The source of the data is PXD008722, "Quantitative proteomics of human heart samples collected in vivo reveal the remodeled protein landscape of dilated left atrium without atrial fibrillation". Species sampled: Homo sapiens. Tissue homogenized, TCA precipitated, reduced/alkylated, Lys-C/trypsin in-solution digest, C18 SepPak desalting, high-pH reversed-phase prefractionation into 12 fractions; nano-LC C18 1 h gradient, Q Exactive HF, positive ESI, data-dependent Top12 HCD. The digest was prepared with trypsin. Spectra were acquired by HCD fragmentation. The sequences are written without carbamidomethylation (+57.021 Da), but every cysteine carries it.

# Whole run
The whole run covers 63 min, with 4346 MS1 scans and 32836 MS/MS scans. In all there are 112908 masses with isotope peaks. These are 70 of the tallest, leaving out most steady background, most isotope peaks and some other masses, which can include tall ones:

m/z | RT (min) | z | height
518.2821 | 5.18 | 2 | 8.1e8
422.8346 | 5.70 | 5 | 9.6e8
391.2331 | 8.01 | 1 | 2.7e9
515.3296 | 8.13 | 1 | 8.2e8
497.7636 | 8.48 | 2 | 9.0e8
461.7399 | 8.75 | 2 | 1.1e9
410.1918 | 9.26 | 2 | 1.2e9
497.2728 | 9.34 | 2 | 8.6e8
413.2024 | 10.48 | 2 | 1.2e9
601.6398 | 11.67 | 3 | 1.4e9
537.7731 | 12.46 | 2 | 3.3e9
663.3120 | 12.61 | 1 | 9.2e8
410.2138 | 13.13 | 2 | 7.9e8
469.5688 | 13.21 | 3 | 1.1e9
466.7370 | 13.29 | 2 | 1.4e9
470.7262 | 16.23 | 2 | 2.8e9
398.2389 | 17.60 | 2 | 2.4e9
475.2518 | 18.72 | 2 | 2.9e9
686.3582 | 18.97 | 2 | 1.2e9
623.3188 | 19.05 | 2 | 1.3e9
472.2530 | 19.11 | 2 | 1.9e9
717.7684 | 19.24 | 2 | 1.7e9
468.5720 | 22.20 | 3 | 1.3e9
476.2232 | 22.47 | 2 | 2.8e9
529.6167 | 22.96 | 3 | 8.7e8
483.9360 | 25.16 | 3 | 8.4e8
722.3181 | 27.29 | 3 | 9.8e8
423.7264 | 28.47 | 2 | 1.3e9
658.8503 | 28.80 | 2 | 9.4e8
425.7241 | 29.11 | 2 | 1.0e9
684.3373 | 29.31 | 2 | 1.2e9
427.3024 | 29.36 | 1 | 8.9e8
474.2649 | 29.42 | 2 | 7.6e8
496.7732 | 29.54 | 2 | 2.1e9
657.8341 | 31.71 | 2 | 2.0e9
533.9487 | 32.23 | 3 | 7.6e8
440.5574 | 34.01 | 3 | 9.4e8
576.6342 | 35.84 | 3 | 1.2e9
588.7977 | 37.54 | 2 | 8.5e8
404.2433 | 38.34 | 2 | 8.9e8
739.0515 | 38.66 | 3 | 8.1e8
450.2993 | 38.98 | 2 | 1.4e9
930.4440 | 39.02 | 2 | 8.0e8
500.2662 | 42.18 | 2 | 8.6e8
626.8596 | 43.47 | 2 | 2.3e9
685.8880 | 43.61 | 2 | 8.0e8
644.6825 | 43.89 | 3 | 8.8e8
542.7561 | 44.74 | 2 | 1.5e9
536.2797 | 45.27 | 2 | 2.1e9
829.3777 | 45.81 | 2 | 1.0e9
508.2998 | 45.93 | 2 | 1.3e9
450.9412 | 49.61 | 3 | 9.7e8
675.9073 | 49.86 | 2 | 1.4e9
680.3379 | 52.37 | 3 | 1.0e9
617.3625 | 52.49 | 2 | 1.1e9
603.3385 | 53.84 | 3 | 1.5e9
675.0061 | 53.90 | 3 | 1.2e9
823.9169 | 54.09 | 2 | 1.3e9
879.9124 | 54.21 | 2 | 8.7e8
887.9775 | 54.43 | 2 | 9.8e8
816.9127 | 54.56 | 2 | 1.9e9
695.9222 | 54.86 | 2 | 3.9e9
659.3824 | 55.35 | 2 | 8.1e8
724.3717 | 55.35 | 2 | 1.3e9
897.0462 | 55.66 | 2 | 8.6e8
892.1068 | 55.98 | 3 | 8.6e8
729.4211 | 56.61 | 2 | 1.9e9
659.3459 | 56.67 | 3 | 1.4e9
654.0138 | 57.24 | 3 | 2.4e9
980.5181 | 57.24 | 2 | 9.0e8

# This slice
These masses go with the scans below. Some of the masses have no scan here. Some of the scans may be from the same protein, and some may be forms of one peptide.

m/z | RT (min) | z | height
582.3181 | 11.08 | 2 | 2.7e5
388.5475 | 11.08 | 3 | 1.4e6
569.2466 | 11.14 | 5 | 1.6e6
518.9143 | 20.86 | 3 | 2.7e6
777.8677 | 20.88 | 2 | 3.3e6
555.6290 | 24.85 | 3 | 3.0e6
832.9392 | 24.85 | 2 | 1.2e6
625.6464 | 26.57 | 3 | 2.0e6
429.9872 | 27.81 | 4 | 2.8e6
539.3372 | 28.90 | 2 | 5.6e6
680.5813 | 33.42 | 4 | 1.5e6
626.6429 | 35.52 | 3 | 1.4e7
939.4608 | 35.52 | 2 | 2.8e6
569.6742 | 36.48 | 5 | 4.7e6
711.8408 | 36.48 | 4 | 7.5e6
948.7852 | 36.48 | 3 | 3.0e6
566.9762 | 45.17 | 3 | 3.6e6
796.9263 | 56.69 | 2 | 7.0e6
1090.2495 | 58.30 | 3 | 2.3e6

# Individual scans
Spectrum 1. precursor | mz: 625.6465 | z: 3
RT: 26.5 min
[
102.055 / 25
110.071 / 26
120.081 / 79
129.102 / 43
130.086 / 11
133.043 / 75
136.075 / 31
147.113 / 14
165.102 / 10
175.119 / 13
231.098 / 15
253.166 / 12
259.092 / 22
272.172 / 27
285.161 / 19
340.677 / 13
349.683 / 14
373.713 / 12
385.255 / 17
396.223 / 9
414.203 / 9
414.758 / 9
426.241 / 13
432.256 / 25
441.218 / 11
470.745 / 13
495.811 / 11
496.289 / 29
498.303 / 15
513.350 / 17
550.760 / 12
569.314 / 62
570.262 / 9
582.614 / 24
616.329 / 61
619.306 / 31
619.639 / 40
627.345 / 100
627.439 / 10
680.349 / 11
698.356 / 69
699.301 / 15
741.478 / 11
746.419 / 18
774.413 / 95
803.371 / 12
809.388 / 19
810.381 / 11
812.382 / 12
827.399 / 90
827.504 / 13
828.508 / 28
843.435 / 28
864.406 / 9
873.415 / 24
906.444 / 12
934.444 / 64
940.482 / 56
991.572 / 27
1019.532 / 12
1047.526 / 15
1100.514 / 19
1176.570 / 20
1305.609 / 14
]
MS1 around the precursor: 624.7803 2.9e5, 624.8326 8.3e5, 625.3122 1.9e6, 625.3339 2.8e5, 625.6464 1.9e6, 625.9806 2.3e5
Top candidate: IRDLEFCLEEHREK as its M+1 isotope
Estimated probability: 99%
From: Liprin-beta-1 (PPFIBP1, Q86W92)
Annotated peaks: 102.055 imm. E, 110.071 imm. H, 120.081 imm. F, 129.102 y1-H2O, 130.086 y1-NH3, 133.043 imm. C(cam), 147.113 y1, 231.098 int EE-CO, 253.166 b2-NH3, 259.092 int EE, 285.161 y4++, 340.677 y5-H2O++, 349.683 y5++, 414.203 y6++, 432.256 y3, 470.745 y7++, 498.303 b4, 550.760 y8++, 569.314 y4, 619.306 p-H2O+++, 619.639 p-NH3+++, 627.345 b5, 680.349 y5-H2O, 698.356 y5, 746.419 a6, 774.413 b6, 809.388 y6-H2O, 827.399 y6, 864.406 b13++, 906.444 a7, 934.444 b7, 940.482 y7, 1019.532 a8, 1047.526 b8, 1100.514 y8, 1176.570 b9, 1305.609 b10

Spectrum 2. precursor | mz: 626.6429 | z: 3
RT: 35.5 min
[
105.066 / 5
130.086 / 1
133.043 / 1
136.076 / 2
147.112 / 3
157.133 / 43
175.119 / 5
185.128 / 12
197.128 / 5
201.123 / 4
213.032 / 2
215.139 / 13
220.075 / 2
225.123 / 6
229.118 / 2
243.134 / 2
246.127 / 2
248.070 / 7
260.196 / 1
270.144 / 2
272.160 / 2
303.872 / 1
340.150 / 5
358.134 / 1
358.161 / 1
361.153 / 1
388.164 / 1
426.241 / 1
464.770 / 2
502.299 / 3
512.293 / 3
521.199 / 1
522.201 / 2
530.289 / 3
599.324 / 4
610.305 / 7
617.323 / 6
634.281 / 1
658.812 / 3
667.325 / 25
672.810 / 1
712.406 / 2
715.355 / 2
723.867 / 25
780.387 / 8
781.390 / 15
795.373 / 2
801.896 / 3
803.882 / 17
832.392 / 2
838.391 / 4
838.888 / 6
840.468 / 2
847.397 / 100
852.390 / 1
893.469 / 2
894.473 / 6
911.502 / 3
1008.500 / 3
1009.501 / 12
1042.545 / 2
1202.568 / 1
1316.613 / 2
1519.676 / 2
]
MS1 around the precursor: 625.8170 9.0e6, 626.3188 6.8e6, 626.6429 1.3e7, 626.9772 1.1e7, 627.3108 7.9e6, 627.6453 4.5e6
Top candidate: AISCLNCMAQLSPTRR
Estimated probability: 99%
From: Wolframin (WFS1, O76024)
Annotated peaks: 133.043 imm. C(cam), 157.133 a2, 175.119 y1, 185.128 b2, 201.123 int IS, 220.075 int SC-CO, 248.070 int SC, 272.160 b3, 361.153 int ISC, 388.164 int CLN, 464.770 y8++, 512.293 y4-NH3, 530.289 y9++, 599.324 y5-NH3, 610.305 y10++, 658.812 y11-NH3++, 667.325 y11++, 712.406 y6-NH3, 715.355 y12-NH3++, 723.867 y12++, 795.373 y13-NH3++, 803.882 y13++, 838.391 y14-H2O++, 838.888 y14-NH3++, 840.468 y7-NH3, 847.397 y14++, 911.502 y8-NH3, 1042.545 y9-NH3, 1202.568 y10-NH3, 1316.613 y11-NH3

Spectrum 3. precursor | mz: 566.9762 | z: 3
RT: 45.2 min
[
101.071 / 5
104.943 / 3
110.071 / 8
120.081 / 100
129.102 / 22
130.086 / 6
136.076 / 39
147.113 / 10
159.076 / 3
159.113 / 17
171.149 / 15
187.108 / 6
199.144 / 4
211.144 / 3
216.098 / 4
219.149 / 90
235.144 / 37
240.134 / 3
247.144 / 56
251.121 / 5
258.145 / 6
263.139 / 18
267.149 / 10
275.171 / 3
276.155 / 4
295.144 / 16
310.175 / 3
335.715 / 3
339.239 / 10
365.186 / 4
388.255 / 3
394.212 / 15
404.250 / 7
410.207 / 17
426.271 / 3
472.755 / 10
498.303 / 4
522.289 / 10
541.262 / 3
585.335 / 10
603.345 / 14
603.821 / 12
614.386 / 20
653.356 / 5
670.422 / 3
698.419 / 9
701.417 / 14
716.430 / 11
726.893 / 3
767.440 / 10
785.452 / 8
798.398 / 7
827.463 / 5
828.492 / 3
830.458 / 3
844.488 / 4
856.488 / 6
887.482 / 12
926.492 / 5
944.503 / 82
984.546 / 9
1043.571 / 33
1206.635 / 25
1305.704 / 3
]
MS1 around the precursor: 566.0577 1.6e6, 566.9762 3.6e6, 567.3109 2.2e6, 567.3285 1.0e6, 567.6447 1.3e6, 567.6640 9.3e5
Top candidate: VFFVYVGGESPLKEK
Estimated probability: 99%
From: Protein disulfide-isomerase TMX3 (TMX3, Q96JJ7)
Annotated peaks: 120.081 imm. F, 129.102 y1-H2O, 130.086 y1-NH3, 136.076 imm. Y, 147.113 y1, 211.144 int PL, 219.149 a2, 235.144 int VY-CO, 247.144 b2, 258.145 y2-H2O, 263.139 int VY, 267.149 int FF-CO, 276.155 y2, 295.144 int FF, 339.239 int PLK, 394.212 b3, 404.250 y3, 410.207 int FVY, 426.271 int SPLK, 472.755 y9++, 522.289 y10++, 603.821 y11++, 614.386 y5, 653.356 y12++, 701.417 y6, 726.893 y13++, 830.458 y7, 887.482 y8, 926.492 y9-H2O, 944.503 y9, 1043.571 y10, 1206.635 y11, 1305.704 y12
Probable second peptide in the scan: IRIDSLSAQLSQLQK, charge 3, m/z 567.33; its peaks: 275.171 y2, 388.255 y3, 498.303 b4, 585.335 b5, 603.345 y5, 698.419 b6, 716.430 y6, 785.452 b7, 844.488 y7, 856.488 b8, 984.546 b9

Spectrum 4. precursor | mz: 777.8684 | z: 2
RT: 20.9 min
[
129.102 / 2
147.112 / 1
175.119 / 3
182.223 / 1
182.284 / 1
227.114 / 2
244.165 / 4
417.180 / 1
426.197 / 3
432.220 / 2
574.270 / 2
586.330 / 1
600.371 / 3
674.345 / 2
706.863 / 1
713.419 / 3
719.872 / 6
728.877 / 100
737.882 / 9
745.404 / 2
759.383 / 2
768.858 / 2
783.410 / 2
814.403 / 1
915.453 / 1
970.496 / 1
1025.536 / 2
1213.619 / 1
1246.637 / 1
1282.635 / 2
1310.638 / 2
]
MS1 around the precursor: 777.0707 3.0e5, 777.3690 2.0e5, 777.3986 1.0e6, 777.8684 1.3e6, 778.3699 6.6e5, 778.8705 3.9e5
Top candidate: SRLNATAS(+79.97)LEQER
Estimated probability: 90%
From: Wolframin (WFS1, O76024)
Annotated peaks: 175.119 y1, 227.114 b2-NH3, 432.220 y3, 674.345 y5, 728.877 p-H3PO4++, 768.858 p-H2O++, 783.410 b8-H3PO4, 814.403 y7-H3PO4, 915.453 y8-H3PO4, 1025.536 b10-H3PO4, 1213.619 y11-H3PO4, 1282.635 b12-H3PO4

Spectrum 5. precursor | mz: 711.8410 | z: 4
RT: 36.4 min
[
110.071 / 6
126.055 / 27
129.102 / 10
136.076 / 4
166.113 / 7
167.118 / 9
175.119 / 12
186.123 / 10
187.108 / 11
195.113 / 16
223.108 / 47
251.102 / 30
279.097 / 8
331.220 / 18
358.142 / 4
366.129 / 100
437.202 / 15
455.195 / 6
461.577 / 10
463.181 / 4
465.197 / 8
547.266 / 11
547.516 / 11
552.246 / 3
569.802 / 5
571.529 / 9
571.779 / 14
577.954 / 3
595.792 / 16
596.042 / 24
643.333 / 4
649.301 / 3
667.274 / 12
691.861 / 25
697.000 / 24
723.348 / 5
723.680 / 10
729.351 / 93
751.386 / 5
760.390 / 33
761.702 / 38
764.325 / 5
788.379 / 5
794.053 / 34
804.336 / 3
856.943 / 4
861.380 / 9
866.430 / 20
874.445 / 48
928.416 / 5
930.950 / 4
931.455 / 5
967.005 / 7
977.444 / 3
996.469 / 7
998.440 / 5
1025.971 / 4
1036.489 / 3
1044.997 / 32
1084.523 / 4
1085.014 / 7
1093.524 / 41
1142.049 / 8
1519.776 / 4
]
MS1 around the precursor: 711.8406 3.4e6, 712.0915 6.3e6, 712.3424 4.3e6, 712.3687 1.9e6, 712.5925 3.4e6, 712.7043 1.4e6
Top candidate: SYDVPPPPMEPDHPFYSNISKDRR
Estimated probability: 99%
From: Phosphoglycerate mutase 1 (PGAM1, P18669) (or a close relative)
Annotated peaks: 110.071 imm. H, 136.076 imm. Y, 166.113 y2++, 167.118 int PP-CO, 175.119 y1, 195.113 int PP, 223.108 a2, 251.102 b2, 279.097 int YD, 331.220 y2, 358.142 int PME, 366.129 b3, 437.202 a4, 455.195 int PPME, 461.577 y11+++, 465.197 b4, 552.246 int PPPME, 569.802 y9++, 577.954 y14+++, 643.333 y10++, 649.301 int PPPPME, 667.274 int PPMEPD, 691.861 y11++, 697.000 y17+++, 729.351 y18+++, 751.386 y12-H2O++, 760.390 y12++, 761.702 y19+++, 794.053 y20+++, 866.430 y14++, 930.950 y15++, 931.455 y15++ 13C, 996.469 y16++, 1036.489 y17-NH3++, 1044.997 y17++, 1084.523 y18-H2O++, 1085.014 y18-NH3++, 1093.524 y18++, 1142.049 y19++, 1519.776 y12

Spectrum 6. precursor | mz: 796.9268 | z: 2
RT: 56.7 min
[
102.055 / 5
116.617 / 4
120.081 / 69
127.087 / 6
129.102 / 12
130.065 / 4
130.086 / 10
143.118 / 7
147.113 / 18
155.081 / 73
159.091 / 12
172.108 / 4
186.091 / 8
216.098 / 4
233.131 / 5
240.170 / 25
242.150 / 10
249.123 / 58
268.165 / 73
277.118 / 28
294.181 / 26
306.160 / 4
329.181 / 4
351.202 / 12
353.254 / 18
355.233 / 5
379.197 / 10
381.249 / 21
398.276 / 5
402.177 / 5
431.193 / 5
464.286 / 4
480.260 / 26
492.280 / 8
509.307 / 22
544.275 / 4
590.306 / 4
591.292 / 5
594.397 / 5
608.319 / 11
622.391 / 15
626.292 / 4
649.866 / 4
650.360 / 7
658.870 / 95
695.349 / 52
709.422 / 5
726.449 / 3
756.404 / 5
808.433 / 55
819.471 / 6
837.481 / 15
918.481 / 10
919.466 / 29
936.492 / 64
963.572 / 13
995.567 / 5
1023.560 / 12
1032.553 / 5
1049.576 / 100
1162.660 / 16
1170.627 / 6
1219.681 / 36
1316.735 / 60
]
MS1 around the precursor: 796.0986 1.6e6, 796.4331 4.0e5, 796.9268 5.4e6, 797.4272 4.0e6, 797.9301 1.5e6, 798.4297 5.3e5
Top candidate: FEPGILQLSQWFK
Estimated probability: 99%
From: Prostaglandin reductase 2 (PTGR2, Q8N8N7)
Annotated peaks: 102.055 imm. E, 120.081 imm. F, 127.087 int PG-CO, 129.102 y1-H2O, 130.086 y1-NH3, 147.113 y1, 155.081 int PG, 159.091 imm. W, 216.098 int SQ, 242.150 int LQ, 249.123 a2, 268.165 int PGI, 277.118 b2, 294.181 y2, 329.181 int QLS, 355.233 int ILQ, 381.249 int PGIL, 402.177 int SQW, 431.193 b4, 480.260 y3, 509.307 int PGILQ, 544.275 b5, 590.306 y4-H2O, 591.292 y4-NH3, 608.319 y4, 622.391 int PGILQL, 649.866 y11-H2O++, 650.360 y11-NH3++, 658.870 y11++, 695.349 y5, 808.433 y6, 918.481 y7-H2O, 919.466 y7-NH3, 936.492 y7, 1032.553 y8-NH3, 1049.576 y8, 1162.660 y9, 1219.681 y10, 1316.735 y11

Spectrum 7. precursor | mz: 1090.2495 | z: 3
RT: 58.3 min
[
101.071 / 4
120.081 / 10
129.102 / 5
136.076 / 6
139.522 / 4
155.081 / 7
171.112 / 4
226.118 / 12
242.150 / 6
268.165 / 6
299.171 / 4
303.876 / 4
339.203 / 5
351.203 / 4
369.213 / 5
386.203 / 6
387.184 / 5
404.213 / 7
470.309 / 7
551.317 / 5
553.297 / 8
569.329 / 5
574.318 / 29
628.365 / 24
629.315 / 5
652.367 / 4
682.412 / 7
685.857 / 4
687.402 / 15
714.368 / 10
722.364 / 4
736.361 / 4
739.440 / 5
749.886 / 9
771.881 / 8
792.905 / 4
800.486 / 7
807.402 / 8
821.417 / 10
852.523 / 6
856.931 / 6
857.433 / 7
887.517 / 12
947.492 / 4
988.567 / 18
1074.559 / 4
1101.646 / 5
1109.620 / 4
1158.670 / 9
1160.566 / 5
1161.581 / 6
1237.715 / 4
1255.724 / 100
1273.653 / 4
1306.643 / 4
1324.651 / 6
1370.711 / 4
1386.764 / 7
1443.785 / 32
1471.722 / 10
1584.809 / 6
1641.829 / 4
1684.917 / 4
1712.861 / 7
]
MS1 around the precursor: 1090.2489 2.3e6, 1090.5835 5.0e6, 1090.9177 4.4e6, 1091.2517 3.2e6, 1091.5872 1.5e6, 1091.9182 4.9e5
Top candidate: VDPQLVDGHLSYFLGAIGMPGLTSLIGIQEK
Estimated probability: 99%
From: Prostaglandin reductase 2 (PTGR2, Q8N8N7)
Annotated peaks: 101.071 imm. Q, 120.081 imm. F, 129.102 y1-H2O, 136.076 imm. Y, 155.081 int PG, 171.112 int LG, 226.118 int PQ, 242.150 int QL, 268.165 int PGL, 299.171 int GIQ, 339.203 int PQL, 369.213 int PGLT, 386.203 y3-H2O, 387.184 y3-NH3, 404.213 y3, 553.297 b5, 569.329 int PGLTSL, 574.318 y5, 628.365 y12++, 652.367 b6, 687.402 y6, 736.361 b13++, 792.905 b14++, 800.486 y7, 821.417 b15++, 856.931 b16++, 857.433 b16++ 13C, 887.517 y8, 988.567 y9, 1074.559 b10, 1101.646 y10, 1158.670 y11, 1161.581 b11, 1237.715 y12-H2O, 1255.724 y12, 1306.643 b12-H2O, 1324.651 b12, 1386.764 y13, 1443.785 y14, 1471.722 b13, 1584.809 b14, 1641.829 b15, 1684.917 y17, 1712.861 b16

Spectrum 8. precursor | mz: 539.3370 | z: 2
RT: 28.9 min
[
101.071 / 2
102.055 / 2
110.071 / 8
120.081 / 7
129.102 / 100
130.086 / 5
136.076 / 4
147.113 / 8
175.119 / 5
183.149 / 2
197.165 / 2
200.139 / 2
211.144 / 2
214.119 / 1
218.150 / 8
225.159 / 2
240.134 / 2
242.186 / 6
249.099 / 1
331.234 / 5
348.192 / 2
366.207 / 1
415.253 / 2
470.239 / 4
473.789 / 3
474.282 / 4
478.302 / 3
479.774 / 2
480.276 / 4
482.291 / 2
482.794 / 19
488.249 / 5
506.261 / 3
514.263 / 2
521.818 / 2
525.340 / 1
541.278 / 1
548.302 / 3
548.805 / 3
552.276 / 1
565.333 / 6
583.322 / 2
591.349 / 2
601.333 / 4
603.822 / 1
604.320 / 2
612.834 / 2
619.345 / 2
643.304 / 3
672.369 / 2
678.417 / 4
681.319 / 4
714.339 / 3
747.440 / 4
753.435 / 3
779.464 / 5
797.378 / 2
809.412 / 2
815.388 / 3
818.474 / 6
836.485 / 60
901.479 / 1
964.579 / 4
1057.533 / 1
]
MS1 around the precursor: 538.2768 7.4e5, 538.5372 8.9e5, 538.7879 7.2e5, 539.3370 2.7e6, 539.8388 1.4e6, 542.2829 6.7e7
Top candidate: LKGTLSFIAK
Estimated probability: 99%
From: AP-3 complex subunit delta-1 (AP3D1, O14617)
Annotated peaks: 120.081 imm. F, 129.102 y1-H2O, 130.086 y1-NH3, 147.113 y1, 200.139 y2-H2O, 218.150 y2, 225.159 b2-NH3, 242.186 b2, 331.234 y3, 348.192 int LSF, 473.789 y9-H2O++, 474.282 y9-NH3++, 478.302 y4, 482.794 y9++, 548.302 y5-NH3, 565.333 y5, 678.417 y6, 747.440 b7, 779.464 y7, 818.474 y8-H2O, 836.485 y8, 964.579 y9

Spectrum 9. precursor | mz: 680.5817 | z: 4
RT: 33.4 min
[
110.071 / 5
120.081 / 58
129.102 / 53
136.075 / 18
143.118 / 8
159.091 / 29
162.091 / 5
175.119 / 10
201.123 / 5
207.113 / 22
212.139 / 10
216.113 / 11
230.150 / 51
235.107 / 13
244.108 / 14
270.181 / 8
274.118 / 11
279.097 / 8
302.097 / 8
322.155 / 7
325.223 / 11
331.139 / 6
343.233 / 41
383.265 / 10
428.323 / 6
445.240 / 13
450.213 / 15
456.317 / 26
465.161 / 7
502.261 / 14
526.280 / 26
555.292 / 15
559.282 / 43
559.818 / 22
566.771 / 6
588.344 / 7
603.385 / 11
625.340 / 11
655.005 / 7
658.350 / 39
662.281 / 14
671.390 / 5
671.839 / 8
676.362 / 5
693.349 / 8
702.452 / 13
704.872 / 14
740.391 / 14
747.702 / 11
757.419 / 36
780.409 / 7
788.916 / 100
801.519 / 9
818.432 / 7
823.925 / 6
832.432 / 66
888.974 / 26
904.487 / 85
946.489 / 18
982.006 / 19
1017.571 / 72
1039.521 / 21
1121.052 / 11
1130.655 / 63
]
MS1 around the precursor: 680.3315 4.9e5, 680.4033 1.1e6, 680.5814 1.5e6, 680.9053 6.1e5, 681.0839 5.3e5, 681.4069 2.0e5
Top candidate: FSGWYDADLSPAGHEEAKRGGQALR as its M+1 isotope
Estimated probability: 99%
From: Phosphoglycerate mutase 1 (PGAM1, P18669)
Annotated peaks: 110.071 imm. H, 120.081 imm. F, 136.075 imm. Y, 159.091 imm. W, 175.119 y1, 201.123 int LS, 207.113 a2, 216.113 int GW-CO, 235.107 b2, 244.108 int GW, 274.118 b3-H2O, 279.097 int YD, 302.097 int DAD, 331.139 int SGW, 465.161 int YDAD, 526.280 y15+++, 555.292 y16+++, 655.005 y19+++, 676.362 y12++, 693.349 y20+++, 704.872 y13++, 740.391 y14++, 747.702 y21+++, 780.409 y15-NH3++, 788.916 y15++, 823.925 y16-NH3++, 832.432 y16++, 888.974 y17++, 946.489 y18++, 982.006 y19++, 1039.521 y20++, 1121.052 y21++

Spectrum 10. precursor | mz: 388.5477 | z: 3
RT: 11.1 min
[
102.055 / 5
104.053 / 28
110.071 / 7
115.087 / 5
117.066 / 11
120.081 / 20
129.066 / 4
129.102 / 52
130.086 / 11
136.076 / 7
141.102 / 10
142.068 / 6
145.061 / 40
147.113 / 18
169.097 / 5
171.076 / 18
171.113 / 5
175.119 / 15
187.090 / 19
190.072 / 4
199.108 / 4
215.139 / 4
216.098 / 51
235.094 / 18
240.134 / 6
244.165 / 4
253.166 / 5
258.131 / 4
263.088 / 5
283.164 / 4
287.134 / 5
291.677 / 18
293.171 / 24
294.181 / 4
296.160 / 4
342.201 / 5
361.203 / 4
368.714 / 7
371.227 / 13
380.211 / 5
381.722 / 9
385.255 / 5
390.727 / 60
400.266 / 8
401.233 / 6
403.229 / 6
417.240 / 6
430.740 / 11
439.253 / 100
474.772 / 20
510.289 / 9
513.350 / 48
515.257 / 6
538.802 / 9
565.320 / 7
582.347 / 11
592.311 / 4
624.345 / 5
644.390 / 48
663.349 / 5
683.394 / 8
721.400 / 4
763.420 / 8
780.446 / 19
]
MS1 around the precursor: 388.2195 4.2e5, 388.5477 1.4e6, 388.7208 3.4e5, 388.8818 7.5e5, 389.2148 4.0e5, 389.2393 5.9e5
Top candidate: SGAAPPTPPRGR
Estimated probability: 99%
From: Latent-transforming growth factor beta-binding protein 2 (LTBP2, Q14767)
Annotated peaks: 117.066 a2, 129.066 int GA, 141.102 int AP-CO, 145.061 b2, 169.097 int AP, 171.113 int PT-CO, 175.119 y1, 199.108 int PT, 216.098 b3, 240.134 int AAP, 283.164 y5-NH3++, 287.134 b4, 291.677 y5++, 296.160 int PPT, 342.201 y6++, 381.722 y7-H2O++, 390.727 y7++, 430.740 y8-NH3++, 439.253 y8++, 474.772 y9++, 510.289 y10++, 538.802 y11++, 565.320 y5-NH3, 582.347 y5, 683.394 y6, 763.420 y7-NH3, 780.446 y7

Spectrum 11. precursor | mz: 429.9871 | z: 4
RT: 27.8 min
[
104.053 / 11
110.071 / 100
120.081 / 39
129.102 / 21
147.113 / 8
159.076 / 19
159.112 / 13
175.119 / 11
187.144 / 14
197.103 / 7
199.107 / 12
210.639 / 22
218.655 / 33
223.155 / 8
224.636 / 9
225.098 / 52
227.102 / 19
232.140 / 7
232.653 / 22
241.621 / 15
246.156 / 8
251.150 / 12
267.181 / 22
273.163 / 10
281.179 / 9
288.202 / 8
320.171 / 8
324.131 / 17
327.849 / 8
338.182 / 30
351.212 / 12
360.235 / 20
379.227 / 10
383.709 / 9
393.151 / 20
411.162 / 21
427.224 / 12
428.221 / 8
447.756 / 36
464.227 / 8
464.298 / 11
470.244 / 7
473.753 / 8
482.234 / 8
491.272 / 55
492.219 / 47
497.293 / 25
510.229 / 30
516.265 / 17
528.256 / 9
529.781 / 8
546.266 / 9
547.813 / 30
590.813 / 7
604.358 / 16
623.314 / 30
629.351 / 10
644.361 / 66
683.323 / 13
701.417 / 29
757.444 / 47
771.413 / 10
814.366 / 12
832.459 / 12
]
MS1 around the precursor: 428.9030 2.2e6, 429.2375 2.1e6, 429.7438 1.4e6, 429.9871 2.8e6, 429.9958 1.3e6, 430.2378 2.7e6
Top candidate: DAHSVLLSHIFHGRK
Estimated probability: 99%
From: GDH/6PGL endoplasmic bifunctional protein (H6PD, O95479)
Annotated peaks: 110.071 imm. H, 120.081 imm. F, 129.102 y1-H2O, 147.113 y1, 159.076 a2, 197.103 int HS-CO, 223.155 int HI-CO, 225.098 int HS, 251.150 int HI, 320.171 int LSH-H2O, 324.131 b3, 327.849 y8+++, 338.182 int LSH, 360.235 y3, 379.227 y6++, 393.151 b4-H2O, 411.162 b4, 447.756 y7++, 482.234 a5, 491.272 y8++, 492.219 b5-H2O, 497.293 y4, 510.229 b5, 547.813 y9++, 604.358 y10++, 623.314 b6, 644.361 y5, 757.444 y6

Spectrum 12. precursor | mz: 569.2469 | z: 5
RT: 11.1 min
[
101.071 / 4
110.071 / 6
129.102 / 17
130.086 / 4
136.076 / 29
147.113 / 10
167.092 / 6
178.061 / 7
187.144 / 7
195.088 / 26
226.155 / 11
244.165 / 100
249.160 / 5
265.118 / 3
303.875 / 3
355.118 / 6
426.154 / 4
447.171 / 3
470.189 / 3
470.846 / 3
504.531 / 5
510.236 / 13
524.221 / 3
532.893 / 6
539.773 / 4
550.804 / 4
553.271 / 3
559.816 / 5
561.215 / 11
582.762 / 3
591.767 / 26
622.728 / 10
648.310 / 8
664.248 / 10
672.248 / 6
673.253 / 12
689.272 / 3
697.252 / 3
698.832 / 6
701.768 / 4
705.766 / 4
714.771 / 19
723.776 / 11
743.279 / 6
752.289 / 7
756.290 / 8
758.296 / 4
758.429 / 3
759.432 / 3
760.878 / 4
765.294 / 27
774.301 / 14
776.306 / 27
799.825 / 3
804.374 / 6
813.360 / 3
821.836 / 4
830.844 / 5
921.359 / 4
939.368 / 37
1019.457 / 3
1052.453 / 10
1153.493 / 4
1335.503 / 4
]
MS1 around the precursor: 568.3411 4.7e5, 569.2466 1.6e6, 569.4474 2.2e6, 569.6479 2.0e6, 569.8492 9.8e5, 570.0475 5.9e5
Top candidate: GHCANSCERGDTTTLYSQGGHGHDPK
Estimated probability: 99%
From: Latent-transforming growth factor beta-binding protein 2 (LTBP2, Q14767)
Annotated peaks: 101.071 imm. Q, 110.071 imm. H, 129.102 y1-H2O, 130.086 y1-NH3, 136.076 imm. Y, 147.113 y1, 167.092 a2, 178.061 b3++, 195.088 b2, 226.155 y2-H2O, 244.165 y2, 355.118 b3, 426.154 b4, 447.171 int HGHD, 510.236 y10++, 553.271 y5, 582.762 y11-H2O++, 591.767 y11++, 622.728 b11++, 648.310 y12++, 664.248 b12-H2O++, 673.253 b12++, 698.832 y13++, 714.771 b13-H2O++, 723.776 b13++, 765.294 b14-H2O++, 774.301 b14++, 804.374 y8, 821.836 b15-H2O++, 830.844 b15++, 1019.457 y10

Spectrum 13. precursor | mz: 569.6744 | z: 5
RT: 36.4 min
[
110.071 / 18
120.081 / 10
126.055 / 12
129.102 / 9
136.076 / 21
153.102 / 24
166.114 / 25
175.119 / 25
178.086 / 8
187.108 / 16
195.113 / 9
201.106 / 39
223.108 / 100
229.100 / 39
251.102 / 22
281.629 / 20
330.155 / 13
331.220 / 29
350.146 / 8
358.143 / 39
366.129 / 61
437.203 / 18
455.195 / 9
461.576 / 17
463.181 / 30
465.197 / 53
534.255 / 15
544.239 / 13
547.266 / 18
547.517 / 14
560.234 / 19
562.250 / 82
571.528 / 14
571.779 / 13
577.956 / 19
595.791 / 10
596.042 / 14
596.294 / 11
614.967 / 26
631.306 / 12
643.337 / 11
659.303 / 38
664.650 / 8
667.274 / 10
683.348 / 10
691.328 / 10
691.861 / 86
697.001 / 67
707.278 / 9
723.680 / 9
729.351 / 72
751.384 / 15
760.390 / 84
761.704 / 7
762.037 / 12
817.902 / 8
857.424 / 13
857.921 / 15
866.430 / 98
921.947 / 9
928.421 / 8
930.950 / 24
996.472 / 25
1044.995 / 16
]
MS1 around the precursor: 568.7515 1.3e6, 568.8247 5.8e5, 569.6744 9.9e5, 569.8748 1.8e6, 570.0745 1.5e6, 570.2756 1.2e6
Same neutral mass as scan 5, in a different charge state and at about the same time. Recurring here: scan 5's y14++, y14+++, y15++, y16++, y17++, y17+++, y18+++ and y19+++.
Top candidate: SYDVPPPPMEPDHPFYSNISKDRR
Estimated probability: 99%
From: Phosphoglycerate mutase 1 (PGAM1, P18669) (or a close relative)
Annotated peaks: 110.071 imm. H, 120.081 imm. F, 136.076 imm. Y, 166.114 y2++, 175.119 y1, 195.113 int PP, 201.106 int PM-CO, 223.108 a2, 229.100 int PM, 251.102 b2, 331.220 y2, 350.146 int PDH, 358.143 int PME, 366.129 b3, 437.203 a4, 455.195 int PPME, 461.576 y11+++, 465.197 b4, 534.255 a5, 544.239 b5-H2O, 562.250 b5, 577.956 y14+++, 631.306 a6, 643.337 y10++, 659.303 b6, 664.650 y16+++, 667.274 int PPMEPD, 683.348 y11-NH3++, 691.861 y11++, 697.001 y17+++, 707.278 int PMEPDH, 729.351 y18+++, 751.384 y12-H2O++, 760.390 y12++, 761.704 y19+++, 762.037 y19+++ 13C, 817.902 y13++, 857.424 y14-H2O++, 857.921 y14-NH3++, 866.430 y14++, 921.947 y15-H2O++, 930.950 y15++, 996.472 y16++, 1044.995 y17++

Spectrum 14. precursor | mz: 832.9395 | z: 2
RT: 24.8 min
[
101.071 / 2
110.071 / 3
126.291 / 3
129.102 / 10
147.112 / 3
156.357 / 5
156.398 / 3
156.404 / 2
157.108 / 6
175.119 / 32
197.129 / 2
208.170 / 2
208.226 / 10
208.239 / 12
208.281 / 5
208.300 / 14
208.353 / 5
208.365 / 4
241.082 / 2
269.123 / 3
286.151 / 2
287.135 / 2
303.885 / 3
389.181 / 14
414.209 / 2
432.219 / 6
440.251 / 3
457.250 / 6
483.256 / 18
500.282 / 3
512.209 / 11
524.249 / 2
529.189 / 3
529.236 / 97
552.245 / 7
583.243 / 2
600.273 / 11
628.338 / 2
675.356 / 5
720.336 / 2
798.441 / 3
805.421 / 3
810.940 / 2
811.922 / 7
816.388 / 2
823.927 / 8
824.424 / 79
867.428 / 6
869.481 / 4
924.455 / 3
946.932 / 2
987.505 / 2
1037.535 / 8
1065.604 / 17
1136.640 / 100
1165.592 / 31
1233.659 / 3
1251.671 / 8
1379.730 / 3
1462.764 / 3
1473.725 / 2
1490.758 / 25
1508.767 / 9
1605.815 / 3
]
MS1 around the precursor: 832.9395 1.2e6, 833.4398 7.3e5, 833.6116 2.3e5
Top candidate: REQDAPVAGLQPVER
Estimated probability: 99%
From: Latent-transforming growth factor beta-binding protein 2 (LTBP2, Q14767)
Annotated peaks: 101.071 imm. Q, 157.108 y1-H2O, 175.119 y1, 197.129 int PV, 269.123 b2-NH3, 286.151 b2, 287.135 y2-NH3, 414.209 b3, 483.256 y4-NH3, 500.282 y4, 512.209 b4-NH3, 529.236 b4, 583.243 b5-NH3, 600.273 b5, 628.338 y5, 798.441 y7, 823.927 p-H2O++, 824.424 p-NH3++, 867.428 b8, 869.481 y8, 924.455 b9, 1037.535 b10, 1065.604 y10, 1136.640 y11, 1165.592 b11, 1233.659 y12-H2O, 1251.671 y12, 1379.730 y13, 1462.764 a14, 1473.725 b14-NH3, 1490.758 b14, 1508.767 y14

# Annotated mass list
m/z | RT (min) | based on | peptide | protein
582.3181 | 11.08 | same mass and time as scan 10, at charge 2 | SGAAPPTPPRGR | LTBP2
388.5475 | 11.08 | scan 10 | SGAAPPTPPRGR | LTBP2
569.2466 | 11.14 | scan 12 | GHCANSCERGDTTTLYSQGGHGHDPK | LTBP2
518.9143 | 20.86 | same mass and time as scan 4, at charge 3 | SRLNATAS(+79.97)LEQER | WFS1
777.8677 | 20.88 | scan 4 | SRLNATAS(+79.97)LEQER | WFS1
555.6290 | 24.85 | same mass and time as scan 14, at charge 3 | REQDAPVAGLQPVER | LTBP2
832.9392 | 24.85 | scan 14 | REQDAPVAGLQPVER | LTBP2
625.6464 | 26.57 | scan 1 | IRDLEFCLEEHREK as its M+1 isotope | PPFIBP1
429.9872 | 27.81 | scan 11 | DAHSVLLSHIFHGRK | H6PD
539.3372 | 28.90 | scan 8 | LKGTLSFIAK | AP3D1
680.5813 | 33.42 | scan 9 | FSGWYDADLSPAGHEEAKRGGQALR as its M+1 isotope | PGAM1
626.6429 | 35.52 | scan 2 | AISCLNCMAQLSPTRR | WFS1
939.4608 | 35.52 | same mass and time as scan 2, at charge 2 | AISCLNCMAQLSPTRR | WFS1
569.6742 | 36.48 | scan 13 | SYDVPPPPMEPDHPFYSNISKDRR | PGAM1 (or a close relative)
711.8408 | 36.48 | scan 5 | SYDVPPPPMEPDHPFYSNISKDRR | PGAM1 (or a close relative)
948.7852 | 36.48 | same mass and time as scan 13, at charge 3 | SYDVPPPPMEPDHPFYSNISKDRR | PGAM1 (or a close relative)
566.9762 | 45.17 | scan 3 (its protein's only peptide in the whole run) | VFFVYVGGESPLKEK | TMX3 (rests on one peptide)
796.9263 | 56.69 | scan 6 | FEPGILQLSQWFK | PTGR2
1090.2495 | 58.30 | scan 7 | VDPQLVDGHLSYFLGAIGMPGLTSLIGIQEK | PTGR2

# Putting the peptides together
- Scans 2 and 4: 2 peptides of Wolframin (WFS1, O76024). These scans cover residues 25-37 and 844-859 of its 890 residues.
- Scans 5, 9 and 13: 2 peptides of Phosphoglycerate mutase 1 (PGAM1, P18669). These scans cover residues 22-46 and 118-141 of its 254 residues. 1 of the peptides could also come from a close relative.
- Scans 6 and 7: 2 peptides of Prostaglandin reductase 2 (PTGR2, Q8N8N7). These scans cover residues 117-147 and 296-308 of its 351 residues.
- Scans 10, 12 and 14: 3 peptides of Latent-transforming growth factor beta-binding protein 2 (LTBP2, Q14767). These scans cover residues 73-87, 151-162 and 367-392 of its 1821 residues.